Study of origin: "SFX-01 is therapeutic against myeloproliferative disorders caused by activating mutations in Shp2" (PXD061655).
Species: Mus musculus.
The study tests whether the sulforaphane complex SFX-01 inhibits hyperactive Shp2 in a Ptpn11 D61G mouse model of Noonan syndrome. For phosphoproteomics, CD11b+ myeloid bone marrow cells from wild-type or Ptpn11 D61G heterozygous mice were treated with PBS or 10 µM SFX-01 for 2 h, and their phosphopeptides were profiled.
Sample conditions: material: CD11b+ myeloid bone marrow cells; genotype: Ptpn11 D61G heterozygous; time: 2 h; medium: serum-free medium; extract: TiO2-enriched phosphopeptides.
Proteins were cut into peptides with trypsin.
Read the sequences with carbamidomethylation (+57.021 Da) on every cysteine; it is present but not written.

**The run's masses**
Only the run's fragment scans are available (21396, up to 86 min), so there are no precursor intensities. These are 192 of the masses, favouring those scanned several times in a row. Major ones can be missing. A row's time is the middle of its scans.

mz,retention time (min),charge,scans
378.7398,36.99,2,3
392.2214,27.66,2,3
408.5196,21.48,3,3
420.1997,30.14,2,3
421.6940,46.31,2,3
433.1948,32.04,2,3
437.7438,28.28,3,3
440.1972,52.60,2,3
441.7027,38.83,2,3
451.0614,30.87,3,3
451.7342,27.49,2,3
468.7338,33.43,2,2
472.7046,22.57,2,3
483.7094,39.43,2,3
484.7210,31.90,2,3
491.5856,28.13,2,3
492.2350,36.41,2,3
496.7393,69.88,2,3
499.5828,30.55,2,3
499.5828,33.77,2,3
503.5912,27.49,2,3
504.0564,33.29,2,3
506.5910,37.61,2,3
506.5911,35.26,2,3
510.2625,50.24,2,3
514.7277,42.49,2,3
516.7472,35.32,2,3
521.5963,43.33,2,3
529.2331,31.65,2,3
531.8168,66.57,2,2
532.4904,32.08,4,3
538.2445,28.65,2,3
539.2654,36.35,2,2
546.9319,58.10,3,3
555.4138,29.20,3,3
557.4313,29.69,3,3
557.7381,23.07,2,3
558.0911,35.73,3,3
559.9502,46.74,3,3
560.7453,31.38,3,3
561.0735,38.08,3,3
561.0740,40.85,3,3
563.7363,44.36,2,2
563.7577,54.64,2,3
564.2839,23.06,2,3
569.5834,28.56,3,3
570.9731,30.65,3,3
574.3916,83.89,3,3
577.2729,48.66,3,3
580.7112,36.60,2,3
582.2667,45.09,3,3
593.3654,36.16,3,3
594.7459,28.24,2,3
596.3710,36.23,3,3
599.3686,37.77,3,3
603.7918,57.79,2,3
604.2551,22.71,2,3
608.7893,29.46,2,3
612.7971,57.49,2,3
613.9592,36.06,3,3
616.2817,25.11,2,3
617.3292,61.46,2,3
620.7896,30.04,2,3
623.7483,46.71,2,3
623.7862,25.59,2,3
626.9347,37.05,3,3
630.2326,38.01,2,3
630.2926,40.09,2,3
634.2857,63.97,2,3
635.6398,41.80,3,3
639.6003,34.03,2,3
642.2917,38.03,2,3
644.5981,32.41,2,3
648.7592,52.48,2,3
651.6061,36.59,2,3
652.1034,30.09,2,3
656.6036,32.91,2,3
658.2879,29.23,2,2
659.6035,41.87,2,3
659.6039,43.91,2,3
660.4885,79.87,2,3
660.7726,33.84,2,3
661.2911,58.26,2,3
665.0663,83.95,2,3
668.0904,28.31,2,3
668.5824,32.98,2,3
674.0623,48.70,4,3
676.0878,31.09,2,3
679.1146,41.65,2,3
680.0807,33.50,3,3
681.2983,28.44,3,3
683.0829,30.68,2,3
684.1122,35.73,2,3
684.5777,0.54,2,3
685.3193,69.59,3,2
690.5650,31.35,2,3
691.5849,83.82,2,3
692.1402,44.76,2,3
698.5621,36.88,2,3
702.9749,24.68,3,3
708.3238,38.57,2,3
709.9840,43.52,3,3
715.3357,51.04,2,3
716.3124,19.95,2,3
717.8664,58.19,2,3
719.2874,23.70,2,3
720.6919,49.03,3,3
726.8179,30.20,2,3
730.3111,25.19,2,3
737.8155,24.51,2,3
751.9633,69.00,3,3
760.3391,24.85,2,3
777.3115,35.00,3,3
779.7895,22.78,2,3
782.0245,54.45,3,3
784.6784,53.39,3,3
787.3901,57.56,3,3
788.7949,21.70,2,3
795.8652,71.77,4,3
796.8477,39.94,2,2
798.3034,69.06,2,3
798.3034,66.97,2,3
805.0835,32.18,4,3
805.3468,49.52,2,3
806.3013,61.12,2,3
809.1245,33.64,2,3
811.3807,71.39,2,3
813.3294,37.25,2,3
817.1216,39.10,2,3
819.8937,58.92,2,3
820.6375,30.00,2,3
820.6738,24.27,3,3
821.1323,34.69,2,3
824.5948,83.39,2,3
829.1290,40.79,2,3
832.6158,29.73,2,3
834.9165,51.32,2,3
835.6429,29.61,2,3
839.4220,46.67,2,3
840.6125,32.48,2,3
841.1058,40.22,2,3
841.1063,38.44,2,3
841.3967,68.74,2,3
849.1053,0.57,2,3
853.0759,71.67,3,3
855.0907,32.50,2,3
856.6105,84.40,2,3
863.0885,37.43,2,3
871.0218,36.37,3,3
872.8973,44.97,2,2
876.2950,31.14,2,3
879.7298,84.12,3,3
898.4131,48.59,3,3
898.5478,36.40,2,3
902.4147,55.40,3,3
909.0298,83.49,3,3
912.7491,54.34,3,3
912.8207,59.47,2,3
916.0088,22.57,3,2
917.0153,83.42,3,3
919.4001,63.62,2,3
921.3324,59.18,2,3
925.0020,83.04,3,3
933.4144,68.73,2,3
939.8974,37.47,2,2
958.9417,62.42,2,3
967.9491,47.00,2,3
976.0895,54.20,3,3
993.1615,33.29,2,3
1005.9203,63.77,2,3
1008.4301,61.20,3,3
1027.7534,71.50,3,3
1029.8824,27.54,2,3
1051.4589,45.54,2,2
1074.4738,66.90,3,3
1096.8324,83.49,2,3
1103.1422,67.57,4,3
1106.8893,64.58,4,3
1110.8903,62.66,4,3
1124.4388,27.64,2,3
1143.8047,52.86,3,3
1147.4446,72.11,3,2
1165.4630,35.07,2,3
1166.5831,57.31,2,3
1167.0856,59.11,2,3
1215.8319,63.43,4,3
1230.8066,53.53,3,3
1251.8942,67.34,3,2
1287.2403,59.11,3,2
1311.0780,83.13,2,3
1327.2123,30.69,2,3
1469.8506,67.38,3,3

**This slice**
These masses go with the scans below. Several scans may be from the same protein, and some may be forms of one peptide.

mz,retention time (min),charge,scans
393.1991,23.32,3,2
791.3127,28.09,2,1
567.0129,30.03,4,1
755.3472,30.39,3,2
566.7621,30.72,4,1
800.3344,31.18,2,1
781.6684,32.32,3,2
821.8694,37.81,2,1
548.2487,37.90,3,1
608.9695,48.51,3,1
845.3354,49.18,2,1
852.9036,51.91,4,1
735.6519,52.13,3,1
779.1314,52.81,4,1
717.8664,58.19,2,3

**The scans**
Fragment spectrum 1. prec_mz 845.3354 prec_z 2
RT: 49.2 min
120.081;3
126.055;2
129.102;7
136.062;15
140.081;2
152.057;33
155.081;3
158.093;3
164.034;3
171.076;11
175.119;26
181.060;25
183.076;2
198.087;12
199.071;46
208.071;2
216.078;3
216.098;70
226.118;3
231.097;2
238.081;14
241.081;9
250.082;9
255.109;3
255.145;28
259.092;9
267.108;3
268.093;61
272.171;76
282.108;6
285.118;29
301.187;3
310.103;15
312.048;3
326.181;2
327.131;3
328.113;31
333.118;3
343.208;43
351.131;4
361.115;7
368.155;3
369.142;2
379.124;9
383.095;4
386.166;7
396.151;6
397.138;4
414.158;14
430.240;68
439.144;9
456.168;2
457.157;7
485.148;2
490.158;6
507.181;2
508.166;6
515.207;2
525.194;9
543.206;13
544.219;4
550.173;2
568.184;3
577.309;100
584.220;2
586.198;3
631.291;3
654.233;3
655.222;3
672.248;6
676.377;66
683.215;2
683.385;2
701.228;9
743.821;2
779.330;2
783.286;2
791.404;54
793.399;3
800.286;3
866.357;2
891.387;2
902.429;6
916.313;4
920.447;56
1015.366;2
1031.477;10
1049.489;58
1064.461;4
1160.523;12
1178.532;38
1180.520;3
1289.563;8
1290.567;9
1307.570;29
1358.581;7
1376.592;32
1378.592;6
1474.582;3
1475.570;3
Annotated peaks:
- 120.081: immonium F
- 158.093: y1-NH3
- 175.119: y1
- 198.087: b2-H2O
- 199.071: b2-NH3
- 216.098: b2
- 231.097: EE-CO internal
- 241.081: EE-H2O internal
- 255.145: y2-NH3
- 259.092: EE internal
- 272.171: y2
- 285.118: b3-H3PO4
- 326.181: y3-NH3
- 343.208: y3
- 383.095: b3
- 414.158: b4-H3PO4
- 430.240: y4
- 543.206: b5-H3PO4
- 577.309: y5
- 672.248: b6-H3PO4
- 676.377: y6
- 791.404: y7
- 902.429: y8-H2O
- 916.313: b8-H3PO4
- 920.447: y8
- 1031.477: y9-H2O
- 1049.489: y9
- 1160.523: y10-H2O
- 1178.532: y10
- 1289.563: y11-H2O
- 1290.567: y11-H2O M+1
- 1307.570: y11
- 1376.592: y12-H3PO4
- 1474.582: y12
Match: SQS[+79.9663]EEEEDVFSAPR
Estimated confidence: 99%

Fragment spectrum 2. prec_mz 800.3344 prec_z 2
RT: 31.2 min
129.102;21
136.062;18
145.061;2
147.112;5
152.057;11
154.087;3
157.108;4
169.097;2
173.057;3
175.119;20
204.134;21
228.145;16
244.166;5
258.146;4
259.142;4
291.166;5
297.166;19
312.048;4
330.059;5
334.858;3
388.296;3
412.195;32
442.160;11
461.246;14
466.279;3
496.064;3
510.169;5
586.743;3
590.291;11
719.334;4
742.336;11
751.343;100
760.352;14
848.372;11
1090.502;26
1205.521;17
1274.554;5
Annotated peaks:
- 157.108: y1-H2O
- 175.119: y1
- 228.145: b2
- 259.142: y2-NH3
- 297.166: b3-H3PO4
- 412.195: b4-H3PO4
- 461.246: y4
- 510.169: b4
- 590.291: y5
- 719.334: y6
- 751.343: parent-H3PO4²⁺
- 848.372: y7
- 1090.502: y9
- 1205.521: y10
- 1274.554: y11-H3PO4
Match: RAS[+79.9663]DLEEEENATR
Estimated confidence: 99%

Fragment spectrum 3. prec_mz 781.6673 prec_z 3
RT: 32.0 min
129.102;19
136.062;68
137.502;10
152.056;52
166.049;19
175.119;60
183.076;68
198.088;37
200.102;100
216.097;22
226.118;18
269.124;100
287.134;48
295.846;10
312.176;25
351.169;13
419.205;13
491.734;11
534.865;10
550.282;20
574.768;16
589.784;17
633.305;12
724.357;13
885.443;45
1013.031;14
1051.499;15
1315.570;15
Annotated peaks:
- 175.119: y1
- 183.076: b2-NH3
- 198.088: QS-H2O internal
- 200.102: b2
- 216.097: QS internal
- 269.124: b3-H2O
- 287.134: b3
- 312.176: y2
- 550.282: y4
- 885.443: y7
- 1315.570: y11-H3PO4
Match: AQSVSLEGSAPS[+79.9663]PS[+79.9663]PTHTHHR
Estimated confidence: 80%

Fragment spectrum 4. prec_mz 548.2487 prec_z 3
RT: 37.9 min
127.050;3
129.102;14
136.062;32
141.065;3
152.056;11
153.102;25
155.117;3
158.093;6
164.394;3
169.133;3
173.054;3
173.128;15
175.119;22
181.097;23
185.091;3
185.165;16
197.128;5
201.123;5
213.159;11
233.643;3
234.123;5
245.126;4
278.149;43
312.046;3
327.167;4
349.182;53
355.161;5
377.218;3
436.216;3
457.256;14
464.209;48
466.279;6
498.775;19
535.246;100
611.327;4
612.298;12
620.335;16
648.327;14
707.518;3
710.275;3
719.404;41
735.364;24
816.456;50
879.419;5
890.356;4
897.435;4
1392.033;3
Annotated peaks:
- 158.093: y1-NH3
- 173.054: b2
- 173.128: SI-CO internal
- 175.119: y1
- 201.123: SI internal
- 245.126: y2-NH3
- 349.182: y3
- 355.161: b4-H3PO4
- 464.209: y4
- 535.246: y5
- 612.298: b6-H3PO4
- 648.327: y6
- 710.275: b6
- 735.364: y7
- 890.356: b8-H2O
- 897.435: b9-H3PO4
Match: GDS[+79.9663]LKEPTSIADSSR
Estimated confidence: 99%

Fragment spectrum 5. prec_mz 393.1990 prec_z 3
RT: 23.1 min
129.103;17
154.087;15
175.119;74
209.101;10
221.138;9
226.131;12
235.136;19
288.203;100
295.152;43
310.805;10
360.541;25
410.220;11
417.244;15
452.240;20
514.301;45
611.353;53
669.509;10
Annotated peaks:
- 175.119: y1
- 226.131: b2-H3PO4
- 235.136: b4-H3PO4²⁺
- 288.203: y2
- 360.541: parent-H3PO4³⁺
- 417.244: y3
- 514.301: y4
- 611.353: y5
Match: RS[+79.9663]SRPPEIR
Estimated confidence: 60%
Other possibilities: RSS[+79.9663]RPPEIR [35%]
The site of the modification is ambiguous.

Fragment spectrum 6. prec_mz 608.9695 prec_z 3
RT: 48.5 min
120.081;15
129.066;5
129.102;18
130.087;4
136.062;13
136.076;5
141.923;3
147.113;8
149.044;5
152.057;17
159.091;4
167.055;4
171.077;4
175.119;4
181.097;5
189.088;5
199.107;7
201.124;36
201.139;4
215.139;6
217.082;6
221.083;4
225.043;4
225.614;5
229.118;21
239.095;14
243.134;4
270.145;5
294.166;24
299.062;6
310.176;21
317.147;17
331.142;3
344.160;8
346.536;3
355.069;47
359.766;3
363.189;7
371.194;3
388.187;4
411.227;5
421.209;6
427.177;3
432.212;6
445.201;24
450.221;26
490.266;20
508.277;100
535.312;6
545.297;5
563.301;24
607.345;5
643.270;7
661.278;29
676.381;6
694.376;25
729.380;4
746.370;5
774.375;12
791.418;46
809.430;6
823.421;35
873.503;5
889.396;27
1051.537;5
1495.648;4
Annotated peaks:
- 129.102: y1-H2O
- 130.087: y1-NH3
- 136.076: immonium Y
- 147.113: y1
- 181.097: PT-H2O internal
- 189.088: ES-CO internal
- 199.107: PT internal
- 201.124: SL internal
- 215.139: IE-CO internal
- 217.082: ES internal
- 225.614: b4-H3PO4²⁺
- 229.118: ID internal
- 243.134: IE internal
- 294.166: b2
- 310.176: y2
- 331.142: b5²⁺
- 363.189: b3-H3PO4
- 411.227: y3
- 445.201: b7²⁺
- 450.221: b4-H3PO4
- 490.266: y4-H2O
- 508.277: y4
- 563.301: b5-H3PO4
- 607.345: y5
- 643.270: b5-H2O
- 661.278: b5
- 676.381: b6-H3PO4
- 694.376: y6
- 746.370: a6
- 774.375: b6
- 791.418: b7-H3PO4
- 823.421: y7
- 889.396: b7
- 1051.537: y9
Match: RHS[+79.9663]SLIDIESVPTYK
Estimated confidence: 90%
Other possibilities: RHSS[+79.9663]LIDIESVPTYK [10%]
The site of the modification is ambiguous.

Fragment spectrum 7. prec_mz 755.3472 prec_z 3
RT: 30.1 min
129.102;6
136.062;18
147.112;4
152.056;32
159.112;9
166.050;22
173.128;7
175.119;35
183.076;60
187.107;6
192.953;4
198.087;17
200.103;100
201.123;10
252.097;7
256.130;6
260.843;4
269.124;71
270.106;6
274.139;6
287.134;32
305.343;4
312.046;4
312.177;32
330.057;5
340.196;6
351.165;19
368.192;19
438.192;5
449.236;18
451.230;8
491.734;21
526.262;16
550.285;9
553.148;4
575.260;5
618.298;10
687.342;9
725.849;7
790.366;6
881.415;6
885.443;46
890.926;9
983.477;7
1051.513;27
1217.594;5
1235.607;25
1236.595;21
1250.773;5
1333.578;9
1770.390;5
Annotated peaks:
- 159.112: SV-CO internal
- 173.128: SL-CO internal
- 175.119: y1
- 183.076: b2-NH3
- 187.107: SV internal
- 200.103: b2
- 201.123: SL internal
- 256.130: SAP internal
- 269.124: b3-H2O
- 270.106: b3-NH3
- 274.139: SVS internal
- 287.134: b3
- 312.177: y2
- 368.192: b4-H2O
- 449.236: y3
- 526.262: y9-H3PO4²⁺
- 550.285: y4
- 618.298: y11-H3PO4²⁺
- 687.342: y5
- 725.849: y14-H3PO4²⁺
- 790.366: y15-H3PO4²⁺
- 885.443: y7
- 983.477: y19-H3PO4²⁺
- 1051.513: y9-H3PO4
- 1235.607: y11-H3PO4
- 1333.578: y11
Match: AQSVSLEGSAPSPS[+79.9663]PTHTHHR picked at isotope +1
Estimated confidence: 99%

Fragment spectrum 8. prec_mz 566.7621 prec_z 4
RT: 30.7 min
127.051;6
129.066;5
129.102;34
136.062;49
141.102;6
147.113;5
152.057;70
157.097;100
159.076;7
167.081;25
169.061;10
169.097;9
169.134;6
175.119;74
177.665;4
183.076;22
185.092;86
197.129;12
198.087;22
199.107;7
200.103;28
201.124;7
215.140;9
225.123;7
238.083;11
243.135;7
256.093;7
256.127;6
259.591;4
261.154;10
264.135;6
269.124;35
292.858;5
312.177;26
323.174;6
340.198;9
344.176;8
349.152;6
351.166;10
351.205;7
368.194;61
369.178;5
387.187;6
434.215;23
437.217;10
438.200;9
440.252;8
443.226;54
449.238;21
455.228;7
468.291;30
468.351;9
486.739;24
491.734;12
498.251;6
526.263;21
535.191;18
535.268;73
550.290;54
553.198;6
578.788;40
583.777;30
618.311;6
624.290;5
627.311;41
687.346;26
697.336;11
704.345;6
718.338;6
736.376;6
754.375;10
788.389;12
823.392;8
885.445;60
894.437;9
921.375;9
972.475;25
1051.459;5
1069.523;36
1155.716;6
Annotated peaks:
- 141.102: AP-CO internal
- 157.097: PS-CO internal
- 159.076: SA internal
- 167.081: PS-H2O internal
- 169.097: AP internal
- 175.119: y1
- 183.076: b2-NH3
- 185.092: PS internal
- 199.107: PT internal
- 200.103: b2
- 201.124: SL internal
- 215.140: LE-CO internal
- 225.123: y3²⁺
- 243.135: LE internal
- 269.124: b3-H3PO4
- 312.177: y2
- 344.176: y5²⁺
- 368.194: b4-H3PO4
- 369.178: PSPS internal
- 387.187: SLEG internal
- 434.215: y7-H2O²⁺
- 437.217: PTHT internal
- 443.226: y7²⁺
- 449.238: y3
- 455.228: b5-H3PO4
- 486.739: y8²⁺
- 526.263: y9-H2O²⁺
- 535.191: b5-H2O
- 535.268: y9²⁺
- 550.290: y4
- 553.198: b5
- 578.788: y10²⁺
- 618.311: y11-H2O²⁺
- 627.311: y11²⁺
- 687.346: y5
- 697.336: y13-H2O²⁺
- 754.375: b8-H3PO4
- 788.389: y6
- 885.445: y7
- 921.375: b9-H2O
- 972.475: y8
- 1069.523: y9
Match: AQS[+79.9663]VSLEGSAPSPSPTHTHHR picked at isotope +1
Estimated confidence: 95%

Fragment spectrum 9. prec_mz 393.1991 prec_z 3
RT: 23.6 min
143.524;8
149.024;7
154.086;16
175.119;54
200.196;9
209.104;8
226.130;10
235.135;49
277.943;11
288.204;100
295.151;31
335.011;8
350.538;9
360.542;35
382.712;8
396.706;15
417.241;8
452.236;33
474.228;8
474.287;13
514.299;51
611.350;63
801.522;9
Annotated peaks:
- 175.119: y1
- 226.130: b2-H3PO4
- 235.135: b4-H3PO4²⁺
- 288.204: y2
- 360.542: parent-H3PO4³⁺
- 396.706: b7-H3PO4²⁺
- 417.241: y3
- 514.299: y4
- 611.350: y5
Match: RS[+79.9663]SRPPEIR
Estimated confidence: 65%
Other possibilities: RSS[+79.9663]RPPEIR [35%]
The site of the modification is ambiguous.

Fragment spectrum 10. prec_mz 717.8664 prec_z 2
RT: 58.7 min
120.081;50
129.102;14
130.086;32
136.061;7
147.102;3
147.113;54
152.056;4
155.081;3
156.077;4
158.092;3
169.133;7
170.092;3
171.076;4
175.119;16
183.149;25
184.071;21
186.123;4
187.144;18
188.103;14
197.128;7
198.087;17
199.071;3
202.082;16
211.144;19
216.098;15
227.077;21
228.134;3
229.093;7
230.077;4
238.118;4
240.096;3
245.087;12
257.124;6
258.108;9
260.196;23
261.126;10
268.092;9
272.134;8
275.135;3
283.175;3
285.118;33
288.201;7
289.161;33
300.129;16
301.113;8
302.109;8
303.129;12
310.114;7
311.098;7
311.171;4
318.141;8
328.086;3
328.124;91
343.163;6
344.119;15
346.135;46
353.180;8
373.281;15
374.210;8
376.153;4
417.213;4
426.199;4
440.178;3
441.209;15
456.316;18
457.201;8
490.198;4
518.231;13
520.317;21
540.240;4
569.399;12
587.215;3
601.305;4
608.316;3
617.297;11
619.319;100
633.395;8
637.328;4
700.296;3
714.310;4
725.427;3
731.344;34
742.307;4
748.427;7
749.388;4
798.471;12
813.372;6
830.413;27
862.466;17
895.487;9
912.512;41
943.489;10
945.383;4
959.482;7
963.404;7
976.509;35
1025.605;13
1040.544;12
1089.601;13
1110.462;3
Annotated peaks: no assignments
Match: none found

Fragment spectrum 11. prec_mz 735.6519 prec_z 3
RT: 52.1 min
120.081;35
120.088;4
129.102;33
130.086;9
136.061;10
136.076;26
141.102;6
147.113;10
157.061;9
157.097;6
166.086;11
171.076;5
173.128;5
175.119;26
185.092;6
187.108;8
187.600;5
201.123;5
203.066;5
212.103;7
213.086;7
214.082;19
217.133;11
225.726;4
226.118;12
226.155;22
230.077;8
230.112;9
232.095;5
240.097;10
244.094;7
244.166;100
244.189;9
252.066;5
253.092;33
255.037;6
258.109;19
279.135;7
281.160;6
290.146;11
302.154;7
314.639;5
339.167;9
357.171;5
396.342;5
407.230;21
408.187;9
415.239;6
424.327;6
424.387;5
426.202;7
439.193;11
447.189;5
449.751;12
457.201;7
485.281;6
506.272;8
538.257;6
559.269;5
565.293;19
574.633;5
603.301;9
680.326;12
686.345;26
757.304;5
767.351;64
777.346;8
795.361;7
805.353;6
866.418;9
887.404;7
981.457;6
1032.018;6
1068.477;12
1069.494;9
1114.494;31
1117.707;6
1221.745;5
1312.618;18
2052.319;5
Annotated peaks:
- 120.081: immonium F
- 129.102: y1-H2O
- 130.086: y1-NH3
- 136.076: immonium Y
- 147.113: y1
- 157.061: b2-H3PO4
- 173.128: TV-CO internal
- 185.092: DP-CO internal
- 187.108: VS internal
- 201.123: TV internal
- 203.066: SD internal
- 213.086: DP internal
- 226.155: y2-H2O
- 244.166: y2
- 253.092: HD internal
- 255.037: b2
- 258.109: b3-H3PO4
- 357.171: b4-H3PO4
- 407.230: y3
- 439.193: SVHD internal
- 447.189: DPFS internal
- 565.293: y5
- 680.326: y6
- 767.351: y7
- 795.361: b8-H3PO4
- 866.418: y8
- 981.457: y9
- 1068.477: y10
- 1312.618: y12
Match: SS[+79.9663]TVSVHDPFSDVSDSAYPK
Estimated confidence: 70%
Other possibilities: S[+79.9663]STVSVHDPFSDVSDSAYPK [20%]; SSTVS[+79.9663]VHDPFSDVSDSAYPK [5%]
The site of the modification is ambiguous.

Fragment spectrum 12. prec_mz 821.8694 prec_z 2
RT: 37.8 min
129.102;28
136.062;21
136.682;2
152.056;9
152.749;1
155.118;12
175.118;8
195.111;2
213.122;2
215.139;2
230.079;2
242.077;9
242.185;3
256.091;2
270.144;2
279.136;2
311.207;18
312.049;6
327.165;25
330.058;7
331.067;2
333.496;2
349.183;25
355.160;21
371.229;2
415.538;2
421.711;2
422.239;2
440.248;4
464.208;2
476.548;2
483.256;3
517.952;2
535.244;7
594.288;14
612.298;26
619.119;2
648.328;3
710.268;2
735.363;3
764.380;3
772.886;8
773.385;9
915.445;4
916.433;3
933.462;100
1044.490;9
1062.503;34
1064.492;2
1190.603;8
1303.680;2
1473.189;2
Same neutral mass as scan 4, at another charge and at about the same time. Shared peaks include scan 4's b6, y1, y3, y4, y5, y6 and y7.
Annotated peaks:
- 175.118: y1
- 242.077: b3-H3PO4
- 242.185: LK internal
- 349.183: y3
- 355.160: b4-H3PO4
- 371.229: LKE internal
- 464.208: y4
- 483.256: b5-H3PO4
- 535.244: y5
- 612.298: b6-H3PO4
- 648.328: y6
- 710.268: b6
- 735.363: y7
- 772.886: parent-H3PO4²⁺
- 773.385: parent-H3PO4²⁺ M+1
- 915.445: y9-H2O
- 916.433: y9-NH3
- 933.462: y9
- 1044.490: y10-H2O
- 1062.503: y10
- 1190.603: y11
- 1303.680: y12
Match: GDS[+79.9663]LKEPTSIADSSR
Estimated confidence: 99%

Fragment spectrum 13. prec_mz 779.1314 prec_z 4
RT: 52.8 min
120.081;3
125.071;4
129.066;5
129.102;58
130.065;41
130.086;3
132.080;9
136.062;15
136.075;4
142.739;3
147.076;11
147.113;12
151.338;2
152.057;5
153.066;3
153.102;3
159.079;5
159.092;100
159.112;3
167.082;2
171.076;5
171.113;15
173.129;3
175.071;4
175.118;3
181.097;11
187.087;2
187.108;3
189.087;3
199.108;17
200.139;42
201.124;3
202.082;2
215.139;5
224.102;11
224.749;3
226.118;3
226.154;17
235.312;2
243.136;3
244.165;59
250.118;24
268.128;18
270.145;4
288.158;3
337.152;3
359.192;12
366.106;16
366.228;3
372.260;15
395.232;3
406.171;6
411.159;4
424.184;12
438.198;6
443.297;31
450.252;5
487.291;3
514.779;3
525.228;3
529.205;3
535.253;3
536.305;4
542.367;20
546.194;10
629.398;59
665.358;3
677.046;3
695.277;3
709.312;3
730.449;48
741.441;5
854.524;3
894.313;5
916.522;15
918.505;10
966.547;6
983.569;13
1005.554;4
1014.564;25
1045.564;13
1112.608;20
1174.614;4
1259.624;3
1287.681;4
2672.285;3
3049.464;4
Annotated peaks:
- 129.102: y1-H2O
- 130.086: y1-NH3
- 147.076: a2
- 147.113: y1
- 159.092: immonium W
- 159.112: SV-CO internal
- 171.076: TS-H2O internal
- 171.113: VA internal
- 175.071: b2
- 181.097: PT-H2O internal
- 187.108: SV internal
- 189.087: TS internal
- 199.108: PT internal
- 200.139: AK internal
- 226.154: y2-H2O
- 244.165: y2
- 359.192: TSVA internal
- 366.106: PTS[+79.9663] internal
- 372.260: y3
- 443.297: y4
- 450.252: y8-NH3²⁺
- 514.779: y9-NH3²⁺
- 536.305: PPVLE internal
- 542.367: y5
- 629.398: y6
- 730.449: y7
- 916.522: y8
- 1005.554: y18-H2O²⁺
- 1014.564: y18²⁺
- 1045.564: y9
- 1174.614: y10
- 1287.681: y11
Match: SSPTS[+79.9663]PTSCTPPPRPPVLEEWTSVAKPK
Estimated confidence: 55%
Other possibilities: SSPTSPTSCT[+79.9663]PPPRPPVLEEWTSVAKPK [10%]; SSPTSPTS[+79.9663]CTPPPRPPVLEEWTSVAKPK [5%]; SSPT[+79.9663]SPTSCTPPPRPPVLEEWTSVAKPK [5%]
The site of the modification is ambiguous.

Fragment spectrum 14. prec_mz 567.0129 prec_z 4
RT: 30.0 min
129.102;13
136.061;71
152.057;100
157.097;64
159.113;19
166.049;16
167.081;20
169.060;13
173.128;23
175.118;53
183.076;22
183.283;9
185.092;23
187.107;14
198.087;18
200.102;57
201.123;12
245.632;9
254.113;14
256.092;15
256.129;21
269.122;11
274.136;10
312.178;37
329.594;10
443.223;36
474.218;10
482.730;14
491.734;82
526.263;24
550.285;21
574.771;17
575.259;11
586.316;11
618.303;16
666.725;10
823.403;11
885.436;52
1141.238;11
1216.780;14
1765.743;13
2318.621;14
Annotated peaks:
- 175.118: y1
- 183.076: b2-NH3
- 200.102: b2
- 256.129: SAP internal
- 269.122: b3-H2O
- 312.178: y2
- 443.223: y7²⁺
- 526.263: y9-H3PO4²⁺
- 550.285: y4
- 575.259: y9²⁺
- 586.316: b6
- 618.303: y11-H3PO4²⁺
- 885.436: y7
Match: AQSVSLEGSAPSPS[+79.9663]PTHTHHR picked at isotope +2
Estimated confidence: 85%

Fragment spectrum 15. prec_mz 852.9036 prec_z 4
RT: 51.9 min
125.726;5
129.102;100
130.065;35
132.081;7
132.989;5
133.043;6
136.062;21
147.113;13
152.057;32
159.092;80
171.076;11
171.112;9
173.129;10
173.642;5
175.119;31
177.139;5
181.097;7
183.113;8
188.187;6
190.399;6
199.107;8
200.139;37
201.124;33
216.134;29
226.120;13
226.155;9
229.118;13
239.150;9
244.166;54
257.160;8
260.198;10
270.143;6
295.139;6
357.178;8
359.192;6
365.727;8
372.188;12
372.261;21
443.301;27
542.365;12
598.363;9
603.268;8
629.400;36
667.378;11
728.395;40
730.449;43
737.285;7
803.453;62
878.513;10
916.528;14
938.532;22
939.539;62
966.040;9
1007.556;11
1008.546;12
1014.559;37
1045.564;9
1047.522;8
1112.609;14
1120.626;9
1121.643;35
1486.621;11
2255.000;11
Annotated peaks:
- 129.102: y1-H2O
- 133.043: immonium C(cam)
- 147.113: y1
- 159.092: immonium W
- 199.107: b2-NH3
- 216.134: b2
- 226.155: y2-H2O
- 244.166: y2
- 359.192: TSVA internal
- 365.727: y7²⁺
- 372.188: b4-H3PO4
- 372.261: y3
- 443.301: y4
- 542.365: y5
- 629.400: y6
- 730.449: y7
- 737.285: b7-H3PO4
- 916.528: y8
- 966.040: y17²⁺
- 1014.559: y18²⁺
- 1045.564: y9
Match: SKSS[+79.9663]PTS[+79.9663]PTSCTPPPRPPVLEEWTSVAKPK
Estimated confidence: 45%
Other possibilities: SKS[+79.9663]SPTS[+79.9663]PTSCTPPPRPPVLEEWTSVAKPK [10%]; SKSS[+79.9663]PT[+79.9663]SPTSCTPPPRPPVLEEWTSVAKPK [5%]; SKSS[+79.9663]PTSPTSCT[+79.9663]PPPRPPVLEEWTSVAKPK [5%]
The site of the modification is ambiguous.

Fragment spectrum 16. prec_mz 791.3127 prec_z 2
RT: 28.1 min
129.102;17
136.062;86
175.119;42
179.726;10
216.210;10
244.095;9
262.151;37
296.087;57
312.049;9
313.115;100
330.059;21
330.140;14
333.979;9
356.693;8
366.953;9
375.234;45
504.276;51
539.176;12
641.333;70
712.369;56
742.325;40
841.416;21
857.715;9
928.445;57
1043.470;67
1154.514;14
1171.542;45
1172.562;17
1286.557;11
Annotated peaks:
- 175.119: y1
- 244.095: QD internal
- 262.151: y2
- 313.115: b3-H3PO4
- 356.693: y6²⁺
- 375.234: y3
- 504.276: y4
- 641.333: y5
- 712.369: y6
- 742.325: parent-H3PO4²⁺
- 841.416: y7
- 928.445: y8
- 1043.470: y9
- 1154.514: y10-NH3
- 1171.542: y10
- 1286.557: y11
Match: S[+79.9663]QDQDSEAHELSR
Estimated confidence: 99%

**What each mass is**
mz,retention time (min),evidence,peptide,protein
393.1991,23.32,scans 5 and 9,RS[+79.9663]SRPPEIR (site uncertain),Rasgrp2
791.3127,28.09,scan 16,S[+79.9663]QDQDSEAHELSR,Zc3h18
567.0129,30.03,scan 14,AQSVSLEGSAPSPS[+79.9663]PTHTHHR picked at isotope +2,Rasgrp2
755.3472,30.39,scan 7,AQSVSLEGSAPSPS[+79.9663]PTHTHHR picked at isotope +1,Rasgrp2
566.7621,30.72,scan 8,AQS[+79.9663]VSLEGSAPSPSPTHTHHR picked at isotope +1,Rasgrp2
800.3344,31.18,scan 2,RAS[+79.9663]DLEEEENATR,Zc3h18
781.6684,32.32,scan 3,AQSVSLEGSAPS[+79.9663]PS[+79.9663]PTHTHHR (uncertain),"Rasgrp2, if the peptide is right"
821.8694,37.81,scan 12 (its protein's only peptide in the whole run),GDS[+79.9663]LKEPTSIADSSR,Zdhhc5 (rests on one peptide)
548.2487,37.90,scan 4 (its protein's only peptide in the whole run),GDS[+79.9663]LKEPTSIADSSR,Zdhhc5 (rests on one peptide)
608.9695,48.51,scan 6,RHS[+79.9663]SLIDIESVPTYK (site uncertain),Rasgrp2
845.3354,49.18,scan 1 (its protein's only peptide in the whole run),SQS[+79.9663]EEEEDVFSAPR,Cracr2a (rests on one peptide)
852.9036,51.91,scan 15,SKSS[+79.9663]PTS[+79.9663]PTSCTPPPRPPVLEEWTSVAKPK (only a guess),"Rasgrp2, if the peptide is right"
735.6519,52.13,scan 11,SS[+79.9663]TVSVHDPFSDVSDSAYPK (site uncertain),Arid1b
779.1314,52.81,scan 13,SSPTS[+79.9663]PTSCTPPPRPPVLEEWTSVAKPK (uncertain),"Rasgrp2, if the peptide is right"
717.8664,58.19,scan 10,unknown,-

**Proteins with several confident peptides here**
- Scans 2 and 16: 2 peptides of Zinc finger CCCH domain-containing protein 18 (Zc3h18, Q0P678). These scans cover residues 43-55 and 75-87 of its 948 residues.
- Scans 5, 6, 7, 8, 9 and 14: 3 peptides of RAS guanyl-releasing protein 2 (Rasgrp2, Q9QUG9). These scans cover residues 114-128, 552-572 and 584-592 of its 608 residues. Scans 3, 13 and 15 may belong here too.